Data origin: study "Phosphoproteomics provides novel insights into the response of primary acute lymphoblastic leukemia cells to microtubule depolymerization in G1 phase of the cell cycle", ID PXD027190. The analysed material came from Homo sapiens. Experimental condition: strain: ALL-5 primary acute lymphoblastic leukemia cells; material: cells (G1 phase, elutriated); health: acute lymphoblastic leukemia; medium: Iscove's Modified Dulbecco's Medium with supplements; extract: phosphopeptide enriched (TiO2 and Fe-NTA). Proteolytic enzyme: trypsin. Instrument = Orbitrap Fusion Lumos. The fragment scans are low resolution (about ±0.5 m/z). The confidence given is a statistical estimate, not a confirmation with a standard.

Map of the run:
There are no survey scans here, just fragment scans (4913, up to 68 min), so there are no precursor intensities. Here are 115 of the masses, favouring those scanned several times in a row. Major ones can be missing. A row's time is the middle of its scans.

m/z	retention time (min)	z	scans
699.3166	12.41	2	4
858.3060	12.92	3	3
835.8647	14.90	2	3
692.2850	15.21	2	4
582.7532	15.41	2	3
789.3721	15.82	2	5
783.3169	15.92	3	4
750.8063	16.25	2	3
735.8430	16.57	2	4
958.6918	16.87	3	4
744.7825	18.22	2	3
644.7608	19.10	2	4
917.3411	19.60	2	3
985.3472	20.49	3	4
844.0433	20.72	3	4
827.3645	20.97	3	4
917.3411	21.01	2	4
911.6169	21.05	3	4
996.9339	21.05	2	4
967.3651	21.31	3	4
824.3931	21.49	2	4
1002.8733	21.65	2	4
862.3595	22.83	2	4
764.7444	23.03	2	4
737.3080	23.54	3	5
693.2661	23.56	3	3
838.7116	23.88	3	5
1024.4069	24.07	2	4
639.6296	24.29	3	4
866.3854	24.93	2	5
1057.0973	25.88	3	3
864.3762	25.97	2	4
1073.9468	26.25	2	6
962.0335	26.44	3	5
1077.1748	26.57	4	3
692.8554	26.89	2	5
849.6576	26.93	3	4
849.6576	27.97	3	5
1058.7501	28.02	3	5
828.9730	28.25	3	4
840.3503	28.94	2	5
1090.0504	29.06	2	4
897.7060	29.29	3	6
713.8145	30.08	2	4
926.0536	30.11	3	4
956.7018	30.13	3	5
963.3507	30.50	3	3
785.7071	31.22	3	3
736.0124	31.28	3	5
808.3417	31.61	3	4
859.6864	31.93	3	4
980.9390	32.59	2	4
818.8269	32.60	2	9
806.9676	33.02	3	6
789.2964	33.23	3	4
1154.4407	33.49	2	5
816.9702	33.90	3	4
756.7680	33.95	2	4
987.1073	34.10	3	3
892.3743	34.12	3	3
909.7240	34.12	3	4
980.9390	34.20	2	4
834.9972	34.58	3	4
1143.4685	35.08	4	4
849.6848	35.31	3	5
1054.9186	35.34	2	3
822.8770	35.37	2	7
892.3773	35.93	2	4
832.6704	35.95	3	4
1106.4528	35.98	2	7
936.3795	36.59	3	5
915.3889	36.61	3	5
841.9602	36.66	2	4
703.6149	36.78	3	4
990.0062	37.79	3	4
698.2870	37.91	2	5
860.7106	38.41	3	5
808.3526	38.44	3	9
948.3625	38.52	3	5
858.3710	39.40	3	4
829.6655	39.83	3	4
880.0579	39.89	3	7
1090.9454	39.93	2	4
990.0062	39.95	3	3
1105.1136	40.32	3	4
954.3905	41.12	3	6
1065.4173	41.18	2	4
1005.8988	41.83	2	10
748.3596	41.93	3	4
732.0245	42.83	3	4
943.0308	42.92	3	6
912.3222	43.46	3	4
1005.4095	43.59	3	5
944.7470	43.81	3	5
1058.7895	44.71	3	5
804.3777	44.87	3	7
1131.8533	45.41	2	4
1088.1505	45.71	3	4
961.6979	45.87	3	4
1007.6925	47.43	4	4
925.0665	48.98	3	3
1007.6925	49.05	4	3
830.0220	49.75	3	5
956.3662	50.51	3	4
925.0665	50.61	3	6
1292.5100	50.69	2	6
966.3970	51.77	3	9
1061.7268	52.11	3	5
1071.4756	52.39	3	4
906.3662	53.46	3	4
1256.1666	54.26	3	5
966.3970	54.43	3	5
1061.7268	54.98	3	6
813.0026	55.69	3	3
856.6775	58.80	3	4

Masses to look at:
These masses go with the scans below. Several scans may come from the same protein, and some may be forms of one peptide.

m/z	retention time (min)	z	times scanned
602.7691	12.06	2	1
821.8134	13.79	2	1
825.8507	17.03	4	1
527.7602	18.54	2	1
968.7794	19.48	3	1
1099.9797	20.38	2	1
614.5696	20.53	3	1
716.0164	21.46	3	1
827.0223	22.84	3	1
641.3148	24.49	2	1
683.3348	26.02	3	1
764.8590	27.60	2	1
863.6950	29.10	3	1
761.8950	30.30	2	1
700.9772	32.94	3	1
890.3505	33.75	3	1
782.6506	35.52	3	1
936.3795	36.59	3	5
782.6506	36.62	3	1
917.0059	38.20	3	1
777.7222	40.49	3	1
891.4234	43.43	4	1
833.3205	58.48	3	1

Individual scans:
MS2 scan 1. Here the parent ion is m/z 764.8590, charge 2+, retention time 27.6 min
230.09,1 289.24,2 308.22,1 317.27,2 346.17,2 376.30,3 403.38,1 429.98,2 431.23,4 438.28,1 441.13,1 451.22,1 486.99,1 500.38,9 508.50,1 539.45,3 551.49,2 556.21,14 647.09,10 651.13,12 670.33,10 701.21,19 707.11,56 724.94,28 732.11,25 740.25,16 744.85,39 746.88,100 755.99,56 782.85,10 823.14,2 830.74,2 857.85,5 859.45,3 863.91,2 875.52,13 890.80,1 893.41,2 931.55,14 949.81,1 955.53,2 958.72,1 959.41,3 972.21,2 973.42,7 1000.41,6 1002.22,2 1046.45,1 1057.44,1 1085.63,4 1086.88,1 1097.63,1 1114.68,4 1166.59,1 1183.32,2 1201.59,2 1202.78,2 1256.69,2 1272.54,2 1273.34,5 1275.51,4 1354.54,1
Ion assignments:
| m/z | ion |
|---|---|
| 556.21 | y5 |
| 670.33 | y6 +N |
| 931.55 | y8 +FN |
| 317.27 | b1 +(tmt)-S |
| 431.23 | b2 +N |
| 859.45 | b5 +S(ph)FN |
| 973.42 | b6 +N |
| 1183.32 | b8 +PL |
| 539.45 | y5-NH3 |
| 1000.41 | y9-H3PO4 |
| 1114.68 | y10-H3PO4 |
| 500.38 | b3-H3PO4 |
| 647.09 | b4-H3PO4 |
| 875.52 | b6-H3PO4 |
| 1085.63 | b8-H3PO4 |
| 1256.69 | b10-H3PO4 |
| 755.99 | precursor-H2O++ |
Rank 1: (tmt)-SNS(ph)FNNPLGNR
Match probability: 0.99

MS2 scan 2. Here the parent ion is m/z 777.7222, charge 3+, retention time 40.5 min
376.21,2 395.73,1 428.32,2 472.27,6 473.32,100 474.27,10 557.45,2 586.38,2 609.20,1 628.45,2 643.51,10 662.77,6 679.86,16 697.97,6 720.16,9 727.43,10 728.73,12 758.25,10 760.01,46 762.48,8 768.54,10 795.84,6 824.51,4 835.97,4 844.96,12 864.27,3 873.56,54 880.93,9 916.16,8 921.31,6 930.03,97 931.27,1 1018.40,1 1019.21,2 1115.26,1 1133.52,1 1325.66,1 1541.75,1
Ion assignments:
| m/z | ion |
|---|---|
| 376.21 | y1 +K(tmt) |
| 473.32 | y2 +P |
| 586.38 | y3 +I |
| 643.51 | y4 +G |
| 662.77 | y10++ |
| 428.32 | b2 +(tmt)-VV |
| 557.45 | b3 +E |
| 628.45 | b4 +A |
| 727.43 | b5 +V |
| 1325.66 | b10 |
| 1541.75 | b12 +SE |
| 844.96 | b13++ +F |
| 873.56 | b14++ +G |
| 930.03 | b15++ +I |
| 697.97 | b11-H2O++ |
| 762.48 | b12-H2O++ |
| 795.84 | b13-H3PO4++ |
| 835.97 | b13-H2O++ |
| 864.27 | b14-H2O++ |
| 880.93 | b15-H3PO4++ |
| 474.27 | y2 isotope |
Rank 1: (tmt)-VVEAVNS(ph)DSDSEFGIPK(tmt)
Match probability: 0.55
Also possible: (tmt)-VVEAVNSDS(ph)DSEFGIPK(tmt), probability 0.30; (tmt)-VVEAVNSDSDS(ph)EFGIPK(tmt), probability 0.15
The peaks do not settle the modification site.

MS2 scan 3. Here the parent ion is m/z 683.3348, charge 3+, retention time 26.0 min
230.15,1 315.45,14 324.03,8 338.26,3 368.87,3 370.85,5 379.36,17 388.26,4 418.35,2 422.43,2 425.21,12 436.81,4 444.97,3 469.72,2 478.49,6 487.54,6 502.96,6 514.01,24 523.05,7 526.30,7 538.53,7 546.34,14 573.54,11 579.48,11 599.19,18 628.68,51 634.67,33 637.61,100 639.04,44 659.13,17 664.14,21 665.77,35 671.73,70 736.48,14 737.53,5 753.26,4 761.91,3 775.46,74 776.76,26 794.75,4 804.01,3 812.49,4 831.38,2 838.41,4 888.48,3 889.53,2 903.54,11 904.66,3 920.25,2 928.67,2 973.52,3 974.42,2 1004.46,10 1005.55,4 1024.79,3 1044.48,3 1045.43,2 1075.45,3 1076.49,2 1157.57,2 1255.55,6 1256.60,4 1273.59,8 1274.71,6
Ion assignments:
| m/z | ion |
|---|---|
| 338.26 | y2 +YR |
| 425.21 | y3 +S |
| 526.30 | y4 +T |
| 736.48 | y6 +PL |
| 368.87 | y6++ |
| 903.54 | y7 +S(ph) |
| 1004.46 | y8 +T |
| 502.96 | y8++ |
| 1075.45 | y9 +A |
| 1273.59 | y11 +PT |
| 637.61 | y11++ |
| 418.35 | b2 +(tmt)-TS |
| 546.34 | b3 +Q |
| 775.46 | b5 +TQ |
| 973.52 | b7 +PT |
| 1044.48 | b8 +A |
| 523.05 | b8++ |
| 573.54 | b9++ +T |
| 761.91 | b12++ +S(ph)PL |
| 812.49 | b13++ +T |
| 1255.55 | y11-H2O |
| 514.01 | b8-H2O++ |
| 888.48 | b15-H3PO4++ |
| 737.53 | y6 isotope |
| 904.66 | y7 isotope |
| 974.42 | b7 isotope |
| 1005.55 | y8 isotope |
| 1045.43 | b8 isotope |
| 1076.49 | y9 isotope |
| 1274.71 | y11 isotope |
Rank 1: (tmt)-TSQTQPTATS(ph)PLTSYR
Match probability: 0.98

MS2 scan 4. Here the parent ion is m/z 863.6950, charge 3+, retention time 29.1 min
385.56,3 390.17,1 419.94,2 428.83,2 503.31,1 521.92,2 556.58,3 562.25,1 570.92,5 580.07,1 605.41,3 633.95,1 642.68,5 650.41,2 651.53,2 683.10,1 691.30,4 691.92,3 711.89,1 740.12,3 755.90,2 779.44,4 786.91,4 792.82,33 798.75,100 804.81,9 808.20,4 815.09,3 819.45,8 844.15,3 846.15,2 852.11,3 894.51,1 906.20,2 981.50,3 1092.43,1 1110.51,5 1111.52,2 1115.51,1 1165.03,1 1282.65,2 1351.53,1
Ion assignments:
| m/z | ion |
|---|---|
| 503.31 | y4 |
| 650.41 | y5 +F |
| 779.44 | y6 +E |
| 894.51 | y7 +D |
| 981.50 | y8 +S |
| 1110.51 | y9 +E |
| 1282.65 | y11 +GD |
| 570.92 | b8++ |
| 804.81 | b12++ |
| 1351.53 | y12-H3PO4 |
| 385.56 | b5-H3PO4++ |
| 605.41 | b9-H3PO4++ |
| 691.30 | b11-H3PO4++ |
| 755.90 | b12-H3PO4++ |
| 1111.52 | y9 isotope |
Rank 1: (tmt)-S(ph)RINSSGES(ph)GDESDEFLQSR
Match probability: 0.45
Also possible: (tmt)-SRINS(ph)SGES(ph)GDESDEFLQSR, probability 0.30; (tmt)-SRINSS(ph)GES(ph)GDESDEFLQSR, probability 0.20
The peaks do not settle the modification site.

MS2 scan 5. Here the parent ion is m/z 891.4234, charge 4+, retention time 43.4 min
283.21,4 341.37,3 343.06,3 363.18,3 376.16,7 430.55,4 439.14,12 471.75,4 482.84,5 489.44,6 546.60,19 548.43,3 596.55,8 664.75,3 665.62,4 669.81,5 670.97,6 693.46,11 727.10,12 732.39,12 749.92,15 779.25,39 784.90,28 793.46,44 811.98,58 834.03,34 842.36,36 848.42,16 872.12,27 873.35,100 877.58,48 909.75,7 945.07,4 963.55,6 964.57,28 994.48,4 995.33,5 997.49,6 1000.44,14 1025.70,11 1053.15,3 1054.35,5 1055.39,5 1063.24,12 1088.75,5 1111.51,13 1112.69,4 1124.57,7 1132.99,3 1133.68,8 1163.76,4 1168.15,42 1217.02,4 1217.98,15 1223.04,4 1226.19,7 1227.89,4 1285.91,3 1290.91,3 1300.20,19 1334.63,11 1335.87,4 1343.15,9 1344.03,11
Ion assignments:
| m/z | ion |
|---|---|
| 376.16 | y1 +K(tmt) |
| 489.44 | y2 +L |
| 546.60 | y3 +G |
| 693.46 | y4 +F |
| 877.58 | y6 +PS |
| 439.14 | y6++ |
| 964.57 | y7 +S |
| 482.84 | y7++ |
| 1111.51 | y8 +F |
| 596.55 | b7++ |
| 669.81 | b8++ +F |
| 1054.35 | b14++ |
| 1133.68 | b16++ +SA |
| 1300.20 | b19++ +SVF |
| 1344.03 | b20++ +S |
| 1124.57 | b16-H2O++ |
| 1168.15 | b17-H2O++ |
| 1334.63 | b20-H2O++ |
| 1343.15 | b21-H3PO4++ |
| 1217.98 | b18-NH3++ or b18-H2O++ |
| 1112.69 | y8 isotope |
Rank 1: (tmt)-SEDDSAK(tmt)FDS(ph)NEEDSASVFSPSFGLK(tmt)
Match probability: 0.45
Also possible: (tmt)-SEDDSAK(tmt)FDSNEEDS(ph)ASVFSPSFGLK(tmt), probability 0.30; (tmt)-SEDDSAK(tmt)FDSNEEDSAS(ph)VFSPSFGLK(tmt), probability 0.20
The peaks do not settle the modification site.

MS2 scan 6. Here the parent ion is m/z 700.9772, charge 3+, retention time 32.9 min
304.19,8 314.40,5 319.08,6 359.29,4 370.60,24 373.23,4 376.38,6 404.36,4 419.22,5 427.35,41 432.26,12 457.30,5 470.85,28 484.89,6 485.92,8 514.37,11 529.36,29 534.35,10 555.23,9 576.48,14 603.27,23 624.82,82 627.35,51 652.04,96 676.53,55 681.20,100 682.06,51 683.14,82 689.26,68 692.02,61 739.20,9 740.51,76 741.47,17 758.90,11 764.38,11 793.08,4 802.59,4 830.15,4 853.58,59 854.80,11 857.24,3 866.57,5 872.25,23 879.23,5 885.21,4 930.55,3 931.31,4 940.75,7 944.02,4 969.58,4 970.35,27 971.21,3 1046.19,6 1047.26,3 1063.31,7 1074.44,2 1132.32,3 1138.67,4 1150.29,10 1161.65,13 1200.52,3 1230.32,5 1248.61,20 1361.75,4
Ion assignments:
| m/z | ion |
|---|---|
| 304.19 | y2 +ER |
| 419.22 | y3 +D |
| 534.35 | y4 +D |
| 764.38 | y6 +DD |
| 879.23 | y7 +D |
| 1046.19 | y8 +S(ph) |
| 1248.61 | y10 +SD |
| 624.82 | y10++ |
| 681.20 | y11++ +I |
| 514.37 | b3 +(tmt)-GQV |
| 627.35 | b4 +I |
| 740.51 | b5 +I |
| 853.58 | b6 +I |
| 427.35 | b6++ |
| 940.75 | b7 +S |
| 470.85 | b7++ |
| 1063.31 | y9-H3PO4 |
| 1150.29 | y10-H3PO4 |
| 793.08 | b13-H3PO4++ |
| 603.27 | b9-H2O++ or b9-NH3++ |
| 741.47 | b5 isotope |
| 1047.26 | y8 isotope |
Rank 1: (tmt)-GQVIIISDS(ph)DDDDDER
Match probability: 0.99

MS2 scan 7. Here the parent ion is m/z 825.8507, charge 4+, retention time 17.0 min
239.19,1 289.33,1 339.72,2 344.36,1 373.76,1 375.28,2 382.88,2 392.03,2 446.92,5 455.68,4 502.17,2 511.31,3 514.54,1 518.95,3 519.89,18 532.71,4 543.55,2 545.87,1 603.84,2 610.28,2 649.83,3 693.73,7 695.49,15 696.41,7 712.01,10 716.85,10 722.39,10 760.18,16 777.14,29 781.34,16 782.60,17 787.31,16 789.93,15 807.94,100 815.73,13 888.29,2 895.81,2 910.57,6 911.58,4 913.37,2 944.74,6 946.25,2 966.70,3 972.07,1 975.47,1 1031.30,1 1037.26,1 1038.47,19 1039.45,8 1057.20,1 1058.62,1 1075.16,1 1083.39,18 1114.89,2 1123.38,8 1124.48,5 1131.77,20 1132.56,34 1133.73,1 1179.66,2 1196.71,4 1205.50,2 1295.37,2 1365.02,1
Ion assignments:
| m/z | ion |
|---|---|
| 695.49 | b4 |
| 782.60 | b5 +S |
| 392.03 | b5++ |
| 910.57 | b6 +Q |
| 1038.47 | b7 +Q |
| 519.89 | b7++ |
| 722.39 | y13-H2O++ |
| 815.73 | y8 or y15-NH3++ |
| 1083.39 | y20-H3PO4++ or y19++ |
| 696.41 | b4 isotope |
| 1039.45 | b7 isotope |
Rank 1: (tmt)-QSSYSQQPYNNQGQQQNM(ox)ESSGS(ph)QGGR
Match probability: 0.45
Also possible: (tmt)-QSSYSQQPYNNQGQQQNM(ox)ESS(ph)GSQGGR, probability 0.30; (tmt)-QSSYSQQPYNNQGQQQNM(ox)ES(ph)SGSQGGR, probability 0.25
The peaks do not settle the modification site.

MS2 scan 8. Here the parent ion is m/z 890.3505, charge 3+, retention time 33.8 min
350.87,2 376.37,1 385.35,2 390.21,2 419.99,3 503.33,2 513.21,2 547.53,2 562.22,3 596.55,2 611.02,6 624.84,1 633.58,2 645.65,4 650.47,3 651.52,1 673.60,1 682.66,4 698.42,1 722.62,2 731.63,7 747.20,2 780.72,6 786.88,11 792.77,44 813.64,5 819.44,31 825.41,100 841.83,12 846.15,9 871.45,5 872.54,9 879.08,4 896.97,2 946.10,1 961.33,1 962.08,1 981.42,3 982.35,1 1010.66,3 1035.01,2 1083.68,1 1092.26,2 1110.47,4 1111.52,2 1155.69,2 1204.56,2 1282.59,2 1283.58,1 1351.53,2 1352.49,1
Ion assignments:
| m/z | ion |
|---|---|
| 390.21 | y3 +QSR |
| 503.33 | y4 +L |
| 650.47 | y5 +F |
| 981.42 | y8 +SDE |
| 1110.47 | y9 +E |
| 1282.59 | y11 +GD |
| 350.87 | b4++ |
| 611.02 | b8++ |
| 1010.66 | b15++ |
| 1204.56 | b18++ +FLQ |
| 1351.53 | y12-H3PO4 |
| 731.63 | b11-H3PO4++ |
| 1035.01 | b16-H3PO4++ |
| 1155.69 | b18-H3PO4++ |
| 651.52 | y5 isotope |
| 982.35 | y8 isotope |
| 1111.52 | y9 isotope |
| 1283.58 | y11 isotope |
| 1352.49 | y12-H3PO4 isotope |
Rank 1: (tmt)-SRINS(ph)S(ph)GES(ph)GDESDEFLQSR
Match probability: 0.65
Also possible: (tmt)-S(ph)RINSS(ph)GES(ph)GDESDEFLQSR, probability 0.25; (tmt)-S(ph)RINS(ph)SGES(ph)GDESDEFLQSR, probability 0.05
The peaks do not settle the modification site.

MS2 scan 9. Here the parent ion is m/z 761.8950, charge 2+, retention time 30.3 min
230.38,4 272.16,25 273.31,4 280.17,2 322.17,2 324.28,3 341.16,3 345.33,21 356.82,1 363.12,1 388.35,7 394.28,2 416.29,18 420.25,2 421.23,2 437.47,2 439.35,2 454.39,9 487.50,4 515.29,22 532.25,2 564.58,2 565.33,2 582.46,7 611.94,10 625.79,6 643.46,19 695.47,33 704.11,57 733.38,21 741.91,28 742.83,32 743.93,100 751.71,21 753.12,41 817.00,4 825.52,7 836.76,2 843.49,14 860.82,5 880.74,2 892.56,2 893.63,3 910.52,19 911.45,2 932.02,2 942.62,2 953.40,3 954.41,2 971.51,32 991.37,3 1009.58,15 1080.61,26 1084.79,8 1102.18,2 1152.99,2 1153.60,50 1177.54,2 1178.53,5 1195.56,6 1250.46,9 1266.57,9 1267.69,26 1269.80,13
Ion assignments:
| m/z | ion |
|---|---|
| 272.16 | y2 +PR |
| 1178.53 | y10 |
| 345.33 | b1 +(tmt)-D |
| 416.29 | b2 +A |
| 515.29 | b3 +V |
| 643.46 | b4 +Q |
| 843.49 | b6 +SL |
| 971.51 | b7 +Q |
| 1084.79 | b8 +L |
| 341.16 | y3-H3PO4 |
| 454.39 | y4-H3PO4 |
| 582.46 | y5-H3PO4 |
| 695.47 | y6-H3PO4 |
| 910.52 | y8-H3PO4 |
| 1009.58 | y9-H3PO4 |
| 1080.61 | y10-H3PO4 |
| 825.52 | b6-H2O |
| 953.40 | b7-H2O |
| 1153.60 | b9-H3PO4 |
| 753.12 | precursor-H2O++ |
| 911.45 | y8-H3PO4 isotope |
| 954.41 | b7-H2O isotope |
Rank 1: (tmt)-DAVQSLQLS(ph)PR
Match probability: 0.99

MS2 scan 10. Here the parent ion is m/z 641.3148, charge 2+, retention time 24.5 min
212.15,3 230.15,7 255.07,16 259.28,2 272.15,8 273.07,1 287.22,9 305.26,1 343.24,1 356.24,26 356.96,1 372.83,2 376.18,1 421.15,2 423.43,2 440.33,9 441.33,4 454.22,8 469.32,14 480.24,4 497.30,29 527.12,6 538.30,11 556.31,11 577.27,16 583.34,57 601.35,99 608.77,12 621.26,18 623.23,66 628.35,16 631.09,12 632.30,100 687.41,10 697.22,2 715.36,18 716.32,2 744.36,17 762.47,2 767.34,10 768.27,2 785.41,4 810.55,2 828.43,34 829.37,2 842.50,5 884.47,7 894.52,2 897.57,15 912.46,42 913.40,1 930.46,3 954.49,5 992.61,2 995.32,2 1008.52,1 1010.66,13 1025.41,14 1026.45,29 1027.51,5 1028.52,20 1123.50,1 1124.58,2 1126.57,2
Ion assignments:
| m/z | ion |
|---|---|
| 272.15 | y2 +PR |
| 343.24 | y3 +A |
| 440.33 | y4 +P |
| 497.30 | y5 +G |
| 628.35 | y6 +M |
| 715.36 | y7 +S |
| 828.43 | y8 +L |
| 287.22 | b1 +(tmt)-G |
| 454.22 | b2 +S(ph) |
| 785.41 | b5 +LSM |
| 842.50 | b6 +G |
| 255.07 | y2-NH3 |
| 480.24 | y5-NH3 |
| 697.22 | y7-H2O |
| 810.55 | y8-H2O |
| 897.57 | y9-H3PO4 |
| 356.24 | b2-H3PO4 |
| 469.32 | b3-H3PO4 |
| 556.31 | b4-H3PO4 |
| 687.41 | b5-H3PO4 |
| 767.34 | b5-H2O |
| 744.36 | b6-H3PO4 |
| 912.46 | b8-H3PO4 |
| 259.28 | a1 |
| 632.30 | precursor-H2O++ |
| 716.32 | y7 isotope |
| 768.27 | b5-H2O isotope |
| 829.37 | y8 isotope |
| 913.40 | b8-H3PO4 isotope |
Rank 1: (tmt)-GS(ph)LSMGPAPR
Match probability: 0.99

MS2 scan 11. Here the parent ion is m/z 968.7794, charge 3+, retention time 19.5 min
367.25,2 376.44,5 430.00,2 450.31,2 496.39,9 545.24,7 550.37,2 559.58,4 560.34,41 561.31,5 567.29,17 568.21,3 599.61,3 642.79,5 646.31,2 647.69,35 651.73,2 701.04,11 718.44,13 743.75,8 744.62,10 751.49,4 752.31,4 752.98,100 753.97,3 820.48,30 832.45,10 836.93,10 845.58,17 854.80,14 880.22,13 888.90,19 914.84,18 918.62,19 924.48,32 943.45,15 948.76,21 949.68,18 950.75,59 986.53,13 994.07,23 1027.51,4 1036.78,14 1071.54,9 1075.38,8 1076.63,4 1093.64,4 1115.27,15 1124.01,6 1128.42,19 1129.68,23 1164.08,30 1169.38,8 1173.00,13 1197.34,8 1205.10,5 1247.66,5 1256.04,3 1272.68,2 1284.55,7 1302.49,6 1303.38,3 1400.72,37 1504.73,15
Ion assignments:
| m/z | ion |
|---|---|
| 560.34 | y3 +PSK(tmt) |
| 718.44 | y5 +AS |
| 832.45 | y6 +N |
| 1247.66 | y10 |
| 1504.73 | y12 +PC(cam) |
| 752.98 | y12++ |
| 845.58 | y14++ +GQ |
| 888.90 | y15++ +S |
| 994.07 | y17++ +PI |
| 1169.38 | y20++ +PSS(ph) |
| 1205.10 | y21++ +A |
| 367.25 | b1 +(tmt)-H |
| 496.39 | b2 +E |
| 567.29 | b3 +A |
| 751.49 | b5 +PS |
| 1128.42 | b8 +S(ph)PI |
| 1272.68 | b10 +SG |
| 1400.72 | b11 +Q |
| 701.04 | b11++ |
| 1036.78 | b17++ |
| 1129.68 | b19++ +NA |
| 943.45 | y7-NH3 |
| 646.31 | b4-H2O |
| 820.48 | b6-H3PO4 |
| 559.58 | b9-H3PO4++ |
| 651.73 | b11-H3PO4++ |
| 1124.01 | b20-H3PO4++ |
| 1164.08 | b20-H2O++ |
| 1256.04 | b22-H2O++ |
| 1173.00 | b20++ or b21-H3PO4++ |
| 561.31 | y3 isotope |
| 568.21 | b3 isotope |
Rank 1: (tmt)-HEAPSS(ph)PISGQPC(cam)GDDQNASPSK(tmt)
Match probability: 0.90
Also possible: (tmt)-HEAPS(ph)SPISGQPC(cam)GDDQNASPSK(tmt), probability 0.10
The peaks do not settle the modification site.

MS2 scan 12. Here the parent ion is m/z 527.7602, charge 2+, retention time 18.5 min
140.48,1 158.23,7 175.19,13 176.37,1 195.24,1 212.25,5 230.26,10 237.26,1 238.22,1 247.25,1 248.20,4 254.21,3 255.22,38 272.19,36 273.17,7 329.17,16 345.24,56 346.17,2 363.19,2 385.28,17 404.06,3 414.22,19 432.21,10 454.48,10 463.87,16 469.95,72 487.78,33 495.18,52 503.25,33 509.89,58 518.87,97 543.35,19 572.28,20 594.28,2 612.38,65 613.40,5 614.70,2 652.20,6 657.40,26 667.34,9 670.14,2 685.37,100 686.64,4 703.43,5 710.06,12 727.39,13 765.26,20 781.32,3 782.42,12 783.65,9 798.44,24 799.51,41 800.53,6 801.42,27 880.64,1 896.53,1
Ion assignments:
| m/z | ion |
|---|---|
| 175.19 | y1 +R |
| 272.19 | y2 +P |
| 385.28 | y3 +L |
| 345.24 | b1 +(tmt)-D |
| 432.21 | b2 +S |
| 503.25 | b3 +A |
| 670.14 | b4 +S(ph) |
| 158.23 | y1-NH3 |
| 254.21 | y2-H2O |
| 612.38 | y6-H3PO4 |
| 414.22 | b2-H2O |
| 572.28 | b4-H3PO4 |
| 652.20 | b4-H2O |
| 685.37 | b5-H3PO4 |
| 765.26 | b5-H2O |
| 782.42 | b6-H3PO4 |
| 518.87 | precursor-H2O++ |
| 613.40 | y6-H3PO4 isotope |
Rank 1: (tmt)-DSAS(ph)LPR
Match probability: 0.90
Also possible: (tmt)-DS(ph)ASLPR, probability 0.05
The peaks do not settle the modification site.

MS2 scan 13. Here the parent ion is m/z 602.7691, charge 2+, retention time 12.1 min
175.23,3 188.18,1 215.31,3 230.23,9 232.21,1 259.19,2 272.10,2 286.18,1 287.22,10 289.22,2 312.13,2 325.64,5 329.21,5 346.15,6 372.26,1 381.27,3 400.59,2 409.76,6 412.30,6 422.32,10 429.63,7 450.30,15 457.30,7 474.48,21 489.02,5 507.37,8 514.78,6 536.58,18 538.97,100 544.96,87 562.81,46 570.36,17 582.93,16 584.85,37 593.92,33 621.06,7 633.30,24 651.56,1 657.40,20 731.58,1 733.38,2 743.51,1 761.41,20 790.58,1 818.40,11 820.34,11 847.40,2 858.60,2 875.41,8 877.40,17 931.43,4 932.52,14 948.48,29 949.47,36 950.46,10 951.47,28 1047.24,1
Ion assignments:
| m/z | ion |
|---|---|
| 175.23 | y1 +R |
| 232.21 | y2 +G |
| 289.22 | y3 +G |
| 346.15 | y4 +G |
| 474.48 | y5 +Q |
| 287.22 | b1 +(tmt)-G |
| 450.30 | b2 +Y |
| 507.37 | b3 +G |
| 215.31 | y2-NH3 |
| 457.30 | y5-NH3 |
| 312.13 | y6-H2O++ |
| 657.40 | y8-H3PO4 |
| 820.34 | y9-H3PO4 |
| 633.30 | b5-H3PO4 |
| 761.41 | b6-H3PO4 |
| 818.40 | b7-H3PO4 |
| 875.41 | b8-H3PO4 |
| 932.52 | b9-H3PO4 |
| 259.19 | a1 |
| 422.32 | a2 |
| 593.92 | precursor-H2O++ |
Rank 1: (tmt)-GYGGS(ph)QGGGR
Match probability: 0.99

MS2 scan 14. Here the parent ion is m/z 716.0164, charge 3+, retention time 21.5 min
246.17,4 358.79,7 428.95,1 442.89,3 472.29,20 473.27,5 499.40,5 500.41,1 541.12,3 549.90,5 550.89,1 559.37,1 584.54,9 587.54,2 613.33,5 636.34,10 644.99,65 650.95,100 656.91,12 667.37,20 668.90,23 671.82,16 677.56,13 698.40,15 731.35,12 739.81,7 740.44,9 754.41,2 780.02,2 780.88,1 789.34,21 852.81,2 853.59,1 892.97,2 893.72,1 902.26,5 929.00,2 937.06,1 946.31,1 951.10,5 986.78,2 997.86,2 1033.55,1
Ion assignments:
| m/z | ion |
|---|---|
| 246.17 | y2 +AR |
| 472.29 | y4 +PE |
| 667.37 | y11++ |
| 358.79 | b2++ +(tmt)-K(tmt)E |
| 442.89 | b4++ +PA |
| 499.40 | b5++ +I |
| 549.90 | b6++ +T |
| 754.41 | b9++ +S(ph)QN |
| 951.10 | b12++ +S(ph)PE |
| 731.35 | y13-H3PO4++ |
| 698.40 | b2-H2O |
| 584.54 | b7-H3PO4++ |
| 789.34 | b10-H3PO4++ |
| 902.26 | b12-H3PO4++ |
| 473.27 | y4 isotope |
Rank 1: (tmt)-K(tmt)EPAITS(ph)QNS(ph)PEAR
Match probability: 0.95

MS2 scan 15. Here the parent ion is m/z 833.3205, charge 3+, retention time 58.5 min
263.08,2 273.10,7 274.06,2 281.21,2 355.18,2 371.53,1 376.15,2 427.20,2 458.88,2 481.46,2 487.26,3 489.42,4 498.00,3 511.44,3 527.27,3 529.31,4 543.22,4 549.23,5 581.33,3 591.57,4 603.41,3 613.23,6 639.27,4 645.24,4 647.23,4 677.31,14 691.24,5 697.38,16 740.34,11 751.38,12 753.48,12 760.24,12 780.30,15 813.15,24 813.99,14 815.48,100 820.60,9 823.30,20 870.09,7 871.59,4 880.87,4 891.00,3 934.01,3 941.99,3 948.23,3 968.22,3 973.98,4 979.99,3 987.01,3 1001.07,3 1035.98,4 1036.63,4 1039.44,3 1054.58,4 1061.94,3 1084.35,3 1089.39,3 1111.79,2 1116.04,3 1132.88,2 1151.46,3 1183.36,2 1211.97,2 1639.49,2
Ion assignments:
| m/z | ion |
|---|---|
| 427.20 | y3 +M(ox)FN |
| 498.00 | y4 +A |
| 645.24 | y5 +F |
| 760.24 | y6 +D |
| 1089.39 | y9 +DDV |
| 740.34 | b4 |
| 1151.46 | b7 +S(ph)DE |
| 1639.49 | b11 |
| 820.60 | b11++ |
| 870.09 | b12++ +V |
| 1001.07 | b14++ +DF |
| 1036.63 | b15++ +A |
| 1183.36 | b17++ +M(ox)F |
Rank 1: (tmt)-YFAES(ph)DEEEDDVDFAM(ox)FN
Match probability: 0.70
Also possible: (tmt)-Y(ph)FAESDEEEDDVDFAM(ox)FN, probability 0.20
The peaks do not settle the modification site.

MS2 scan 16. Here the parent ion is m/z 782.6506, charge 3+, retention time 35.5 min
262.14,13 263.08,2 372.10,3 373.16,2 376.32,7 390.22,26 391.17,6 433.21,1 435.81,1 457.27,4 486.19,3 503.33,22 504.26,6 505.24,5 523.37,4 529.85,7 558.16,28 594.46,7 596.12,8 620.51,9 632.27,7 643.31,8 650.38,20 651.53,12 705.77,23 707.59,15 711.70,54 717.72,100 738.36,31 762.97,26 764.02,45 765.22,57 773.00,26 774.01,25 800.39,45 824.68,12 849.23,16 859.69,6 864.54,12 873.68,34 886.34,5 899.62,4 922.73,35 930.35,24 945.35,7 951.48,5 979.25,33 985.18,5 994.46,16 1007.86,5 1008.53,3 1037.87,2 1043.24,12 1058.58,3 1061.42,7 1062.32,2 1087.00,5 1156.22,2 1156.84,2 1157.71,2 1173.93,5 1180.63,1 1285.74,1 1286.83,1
Ion assignments:
| m/z | ion |
|---|---|
| 262.14 | y2 +SR |
| 390.22 | y3 +Q |
| 503.33 | y4 +L |
| 650.38 | y5 +F |
| 1061.42 | y8 +S(ph)DE |
| 596.12 | y9++ +E |
| 765.22 | y12++ +S(ph)GD |
| 945.35 | y16++ |
| 457.27 | b2 +(tmt)-IN |
| 643.31 | b10++ |
| 922.73 | b14++ |
| 979.25 | b15++ +L |
| 1043.24 | b16++ +Q |
| 486.19 | y4-NH3 |
| 632.27 | y5-H2O |
| 886.34 | b7-H3PO4 |
| 1058.58 | b9-H3PO4 |
| 529.85 | b9-H3PO4++ |
| 594.46 | b10-H3PO4++ |
| 717.72 | b11-H2O++ |
| 873.68 | b14-H3PO4++ |
| 930.35 | b15-H3PO4++ |
| 849.23 | b13++ or y14-H2O++ |
| 391.17 | y3 isotope |
| 504.26 | y4 isotope |
| 1062.32 | y8 isotope |
Rank 1: (tmt)-INSSGES(ph)GDES(ph)DEFLQSR
Match probability: 0.40
Also possible: (tmt)-INSS(ph)GESGDES(ph)DEFLQSR, probability 0.30; (tmt)-INS(ph)SGESGDES(ph)DEFLQSR, probability 0.25
The peaks do not settle the modification site.

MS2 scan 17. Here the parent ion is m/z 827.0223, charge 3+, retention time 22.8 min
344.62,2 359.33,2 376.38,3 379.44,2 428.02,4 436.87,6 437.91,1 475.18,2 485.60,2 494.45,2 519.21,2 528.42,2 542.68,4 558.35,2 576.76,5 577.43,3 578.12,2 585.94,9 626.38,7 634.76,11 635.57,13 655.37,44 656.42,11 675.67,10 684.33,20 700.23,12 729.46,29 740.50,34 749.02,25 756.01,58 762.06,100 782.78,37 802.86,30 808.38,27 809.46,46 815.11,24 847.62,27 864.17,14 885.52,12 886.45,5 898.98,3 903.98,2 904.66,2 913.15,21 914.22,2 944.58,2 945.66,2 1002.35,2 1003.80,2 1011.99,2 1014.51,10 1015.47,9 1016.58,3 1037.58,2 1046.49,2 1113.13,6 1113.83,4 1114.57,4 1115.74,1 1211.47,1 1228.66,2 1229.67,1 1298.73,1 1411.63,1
Ion assignments:
| m/z | ion |
|---|---|
| 558.35 | y5 |
| 655.37 | y6 +P |
| 885.52 | y8 +VM |
| 1014.51 | y9 +E |
| 1113.83 | y10 +V |
| 1228.66 | y11 +D |
| 542.68 | b7++ |
| 626.38 | b8++ +S(ph) |
| 913.15 | b13++ |
| 1411.63 | y13-H3PO4 |
| 379.44 | b5-H3PO4++ |
| 436.87 | b6-H3PO4++ |
| 577.43 | b8-H3PO4++ |
| 634.76 | b9-H3PO4++ |
| 749.02 | b11-H3PO4++ |
| 864.17 | b13-H3PO4++ |
| 903.98 | b13-H2O++ |
| 1011.99 | b16-H3PO4++ |
| 847.62 | b12++ or y15-H3PO4++ |
| 656.42 | y6 isotope |
| 886.45 | y8 isotope |
| 1229.67 | y11 isotope |
Rank 1: (tmt)-RNTSS(ph)DNS(ph)DVEVMPAQSPR
Match probability: 0.65
Also possible: (tmt)-RNTS(ph)SDNS(ph)DVEVMPAQSPR, probability 0.25; (tmt)-RNT(ph)SSDNS(ph)DVEVMPAQSPR, probability 0.05
The peaks do not settle the modification site.

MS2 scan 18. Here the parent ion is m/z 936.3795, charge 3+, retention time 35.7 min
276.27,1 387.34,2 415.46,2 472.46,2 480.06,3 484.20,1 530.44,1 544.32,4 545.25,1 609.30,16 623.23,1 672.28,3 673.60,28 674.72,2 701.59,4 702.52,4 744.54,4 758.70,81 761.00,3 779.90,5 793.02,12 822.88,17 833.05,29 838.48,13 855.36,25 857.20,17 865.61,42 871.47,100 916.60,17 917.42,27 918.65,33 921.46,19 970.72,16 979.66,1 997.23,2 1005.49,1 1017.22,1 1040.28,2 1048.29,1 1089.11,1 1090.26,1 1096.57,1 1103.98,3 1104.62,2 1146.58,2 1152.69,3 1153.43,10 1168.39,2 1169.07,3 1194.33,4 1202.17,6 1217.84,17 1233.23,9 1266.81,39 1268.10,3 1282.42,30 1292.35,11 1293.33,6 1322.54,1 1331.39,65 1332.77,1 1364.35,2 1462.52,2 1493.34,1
Ion assignments: none made
Rank 1: none found

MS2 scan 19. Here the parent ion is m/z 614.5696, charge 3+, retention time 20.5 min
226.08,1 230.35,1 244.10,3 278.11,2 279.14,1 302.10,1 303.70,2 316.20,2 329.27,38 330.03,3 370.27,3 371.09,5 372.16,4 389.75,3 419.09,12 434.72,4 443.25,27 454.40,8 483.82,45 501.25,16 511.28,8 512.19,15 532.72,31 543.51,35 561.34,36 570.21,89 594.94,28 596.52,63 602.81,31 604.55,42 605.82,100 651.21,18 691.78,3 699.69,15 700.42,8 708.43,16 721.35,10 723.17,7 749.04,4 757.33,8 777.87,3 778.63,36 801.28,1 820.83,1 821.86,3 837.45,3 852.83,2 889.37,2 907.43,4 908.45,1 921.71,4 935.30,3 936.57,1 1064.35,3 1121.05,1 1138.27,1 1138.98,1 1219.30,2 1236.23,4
Ion assignments:
| m/z | ion |
|---|---|
| 329.27 | y3 +PGR |
| 443.25 | y4 +N |
| 721.35 | y6 +DY |
| 778.63 | y7 +G |
| 389.75 | y7++ |
| 907.43 | y8 +E |
| 454.40 | y8++ |
| 511.28 | y9++ +N |
| 935.30 | b6 |
| 1064.35 | b7 +E |
| 532.72 | b7++ |
| 561.34 | b8++ +G |
| 1236.23 | b9 +D |
| 700.42 | b10++ +Y |
| 370.27 | b2-H3PO4 |
| 723.17 | b5-H3PO4 |
| 837.45 | b6-H3PO4 |
| 419.09 | b6-H3PO4++ |
| 483.82 | b7-H3PO4++ |
| 512.19 | b8-H3PO4++ |
| 570.21 | b9-H3PO4++ |
| 651.21 | b10-H3PO4++ |
| 708.43 | b11-H3PO4++ |
| 908.45 | y8 isotope |
Rank 1: (tmt)-AS(ph)GS(ph)ENEGDYNPGR
Match probability: 0.99

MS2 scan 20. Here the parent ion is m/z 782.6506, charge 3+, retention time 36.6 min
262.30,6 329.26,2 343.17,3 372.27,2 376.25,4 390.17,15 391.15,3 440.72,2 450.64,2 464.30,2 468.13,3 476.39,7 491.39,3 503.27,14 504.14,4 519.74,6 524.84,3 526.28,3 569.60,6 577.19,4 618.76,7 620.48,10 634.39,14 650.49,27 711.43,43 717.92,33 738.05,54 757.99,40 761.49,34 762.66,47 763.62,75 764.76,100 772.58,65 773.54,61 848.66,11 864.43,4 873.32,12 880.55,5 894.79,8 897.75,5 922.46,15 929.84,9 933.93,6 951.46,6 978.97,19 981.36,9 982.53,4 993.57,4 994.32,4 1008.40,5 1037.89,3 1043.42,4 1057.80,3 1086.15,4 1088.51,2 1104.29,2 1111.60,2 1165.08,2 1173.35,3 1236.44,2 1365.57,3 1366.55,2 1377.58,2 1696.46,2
Ion assignments:
| m/z | ion |
|---|---|
| 262.30 | y2 +SR |
| 390.17 | y3 +Q |
| 503.27 | y4 +L |
| 650.49 | y5 +F |
| 981.36 | y8 +SDE |
| 491.39 | y8++ |
| 343.17 | b1 +(tmt)-I |
| 711.43 | b4 +NS(ph)S |
| 1236.44 | b9 |
| 618.76 | b9++ |
| 1365.57 | b10 +E |
| 848.66 | b13++ +SDE |
| 922.46 | b14++ +F |
| 978.97 | b15++ +L |
| 761.49 | y6-H2O |
| 993.57 | y17-H2O++ |
| 526.28 | b3-H3PO4 |
| 634.39 | b10-H3PO4++ |
| 717.92 | b11-H2O++ |
| 873.32 | b14-H3PO4++ |
| 929.84 | b15-H3PO4++ |
| 391.15 | y3 isotope |
| 504.14 | y4 isotope |
| 982.53 | y8 isotope |
| 1366.55 | b10 isotope |
Rank 1: (tmt)-INS(ph)SGES(ph)GDESDEFLQSR
Match probability: 0.60
Also possible: (tmt)-INSS(ph)GES(ph)GDESDEFLQSR, probability 0.35
The peaks do not settle the modification site.

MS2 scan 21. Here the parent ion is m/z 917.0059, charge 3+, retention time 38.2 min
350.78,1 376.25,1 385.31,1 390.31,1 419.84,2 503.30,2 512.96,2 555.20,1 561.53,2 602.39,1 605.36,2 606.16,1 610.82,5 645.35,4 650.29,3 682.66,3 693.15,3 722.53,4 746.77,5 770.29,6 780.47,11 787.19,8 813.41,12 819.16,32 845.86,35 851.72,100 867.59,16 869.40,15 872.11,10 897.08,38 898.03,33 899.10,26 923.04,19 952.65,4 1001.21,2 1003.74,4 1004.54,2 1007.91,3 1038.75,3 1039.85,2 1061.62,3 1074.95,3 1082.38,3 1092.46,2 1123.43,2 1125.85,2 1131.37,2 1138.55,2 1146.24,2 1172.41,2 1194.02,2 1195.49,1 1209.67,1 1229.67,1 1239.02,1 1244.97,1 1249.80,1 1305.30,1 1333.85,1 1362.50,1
Ion assignments:
| m/z | ion |
|---|---|
| 503.30 | y4 |
| 650.29 | y5 +F |
| 1061.62 | y8 +S(ph)DE |
| 1362.50 | y11 +GDE |
| 1082.38 | y17++ |
| 867.59 | b5 |
| 610.82 | b8++ +S(ph)GE |
| 780.47 | b11++ +S(ph)GD |
| 1092.46 | y9-H3PO4 |
| 1172.41 | y9-H2O |
| 645.35 | b9-H3PO4++ |
| 1001.21 | b15-H3PO4++ |
| 1074.95 | b16-H3PO4++ |
| 1131.37 | b17-H3PO4++ |
Rank 1: (tmt)-SRINS(ph)S(ph)GES(ph)GDES(ph)DEFLQSR
Match probability: 0.65
Also possible: (tmt)-S(ph)RINSS(ph)GES(ph)GDES(ph)DEFLQSR, probability 0.20
The peaks do not settle the modification site.

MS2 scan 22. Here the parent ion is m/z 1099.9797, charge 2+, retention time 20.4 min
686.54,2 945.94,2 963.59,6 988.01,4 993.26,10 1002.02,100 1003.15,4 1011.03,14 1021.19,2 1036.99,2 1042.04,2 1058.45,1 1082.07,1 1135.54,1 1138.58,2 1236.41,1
Ion assignments:
| m/z | ion |
|---|---|
| 686.54 | y4 |
| 963.59 | y6 +YN |
| 1236.41 | b9 |
| 1138.58 | b9-H3PO4 |
Rank 1: (tmt)-AS(ph)GS(ph)ENEGDYNPGRK(tmt)
Match probability: 0.60

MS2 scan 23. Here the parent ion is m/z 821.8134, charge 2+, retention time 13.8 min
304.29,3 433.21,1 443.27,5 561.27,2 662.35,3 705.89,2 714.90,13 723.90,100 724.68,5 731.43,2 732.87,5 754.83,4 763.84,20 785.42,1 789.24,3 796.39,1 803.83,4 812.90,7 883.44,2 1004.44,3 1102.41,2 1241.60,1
Ion assignments:
| m/z | ion |
|---|---|
| 304.29 | y2 +ER |
| 433.21 | y3 +E |
| 561.27 | y5 +GA |
| 662.35 | y6 +T |
| 1102.41 | y10 |
| 731.43 | y7-H2O |
| 1004.44 | y10-H3PO4 |
| 443.27 | b3-H3PO4 |
| 796.39 | b6-H3PO4 |
| 883.44 | b7-H3PO4 |
| 1241.60 | b11-H3PO4 |
| 812.90 | precursor-H2O++ |
Rank 1: (tmt)-S(ph)GSGS(ph)ESTGAEER
Match probability: 0.25
Also possible: (tmt)-SGS(ph)GS(ph)ESTGAEER, probability 0.25; (tmt)-SGS(ph)GSES(ph)TGAEER, probability 0.20; (tmt)-S(ph)GSGSES(ph)TGAEER, probability 0.20
The peaks do not settle the modification site.

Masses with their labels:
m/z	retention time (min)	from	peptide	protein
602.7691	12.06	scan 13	(tmt)-GYGGS(ph)QGGGR	TAF15
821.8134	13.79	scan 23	(tmt)-S(ph)GSGS(ph)ESTGAEER (site uncertain)	TRIP12
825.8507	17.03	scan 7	(tmt)-QSSYSQQPYNNQGQQQNM(ox)ESSGS(ph)QGGR (site uncertain)	TAF15
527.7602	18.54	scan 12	(tmt)-DSAS(ph)LPR (site uncertain)	RASAL3 (or a close relative)
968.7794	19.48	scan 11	(tmt)-HEAPSS(ph)PISGQPC(cam)GDDQNASPSK(tmt) (site uncertain)	NCOR1
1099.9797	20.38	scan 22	(tmt)-AS(ph)GS(ph)ENEGDYNPGRK(tmt) (uncertain)	TOP2B, if the peptide is right
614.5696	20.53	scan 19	(tmt)-AS(ph)GS(ph)ENEGDYNPGR	TOP2B
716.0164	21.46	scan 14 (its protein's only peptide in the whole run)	(tmt)-K(tmt)EPAITS(ph)QNS(ph)PEAR	TCEA1 (rests on one peptide)
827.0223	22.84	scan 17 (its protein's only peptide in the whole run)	(tmt)-RNTSS(ph)DNS(ph)DVEVMPAQSPR (site uncertain)	CHD8 (rests on one peptide)
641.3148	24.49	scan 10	(tmt)-GS(ph)LSMGPAPR	RASAL3
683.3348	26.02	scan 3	(tmt)-TSQTQPTATS(ph)PLTSYR	RASAL3
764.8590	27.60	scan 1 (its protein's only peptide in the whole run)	(tmt)-SNS(ph)FNNPLGNR	LATS1 (rests on one peptide)
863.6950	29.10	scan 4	(tmt)-S(ph)RINSSGES(ph)GDESDEFLQSR (site uncertain)	EIF5B
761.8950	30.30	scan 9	(tmt)-DAVQSLQLS(ph)PR	RASAL3
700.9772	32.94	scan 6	(tmt)-GQVIIISDS(ph)DDDDDER	SETX
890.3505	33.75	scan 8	(tmt)-SRINS(ph)S(ph)GES(ph)GDESDEFLQSR (site uncertain)	EIF5B
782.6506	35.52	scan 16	(tmt)-INSSGES(ph)GDES(ph)DEFLQSR (site uncertain)	EIF5B
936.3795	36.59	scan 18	no label	-
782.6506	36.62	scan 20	(tmt)-INS(ph)SGES(ph)GDESDEFLQSR (site uncertain)	EIF5B
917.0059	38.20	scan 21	(tmt)-SRINS(ph)S(ph)GES(ph)GDES(ph)DEFLQSR (uncertain)	EIF5B, if the peptide is right
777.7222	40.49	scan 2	(tmt)-VVEAVNS(ph)DSDSEFGIPK(tmt) (site uncertain)	TOP2B
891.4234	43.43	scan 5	(tmt)-SEDDSAK(tmt)FDS(ph)NEEDSASVFSPSFGLK(tmt) (site uncertain)	TOP2B
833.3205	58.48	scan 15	(tmt)-YFAES(ph)DEEEDDVDFAM(ox)FN (site uncertain)	TOP2B

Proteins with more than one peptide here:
- Scans 2, 5, 15 and 19: 4 peptides of DNA topoisomerase 2-beta (TOP2B, Q02880). These scans cover residues 1457-1482, 1516-1532, 1549-1562 and 1609-1626 of its 1626 residues. Scan 22 may belong here too.
- Scans 3, 9, 10 and 12: 4 peptides of RAS protein activator like-3 (RASAL3, Q86YV0). These scans cover residues 9-24, 840-849, 856-862 and 980-990 of its 1011 residues. 1 of the peptides could also come from a close relative.
- Scans 4, 8, 16 and 20: 2 peptides of Eukaryotic translation initiation factor 5B (EIF5B, O60841). These scans cover residues 178-197 of its 1220 residues. Scan 21 may belong here too.
- Scans 7 and 13: 2 peptides of TATA-binding protein-associated factor 2N (TAF15, Q92804). These scans cover residues 75-101 and 176-185 of its 592 residues.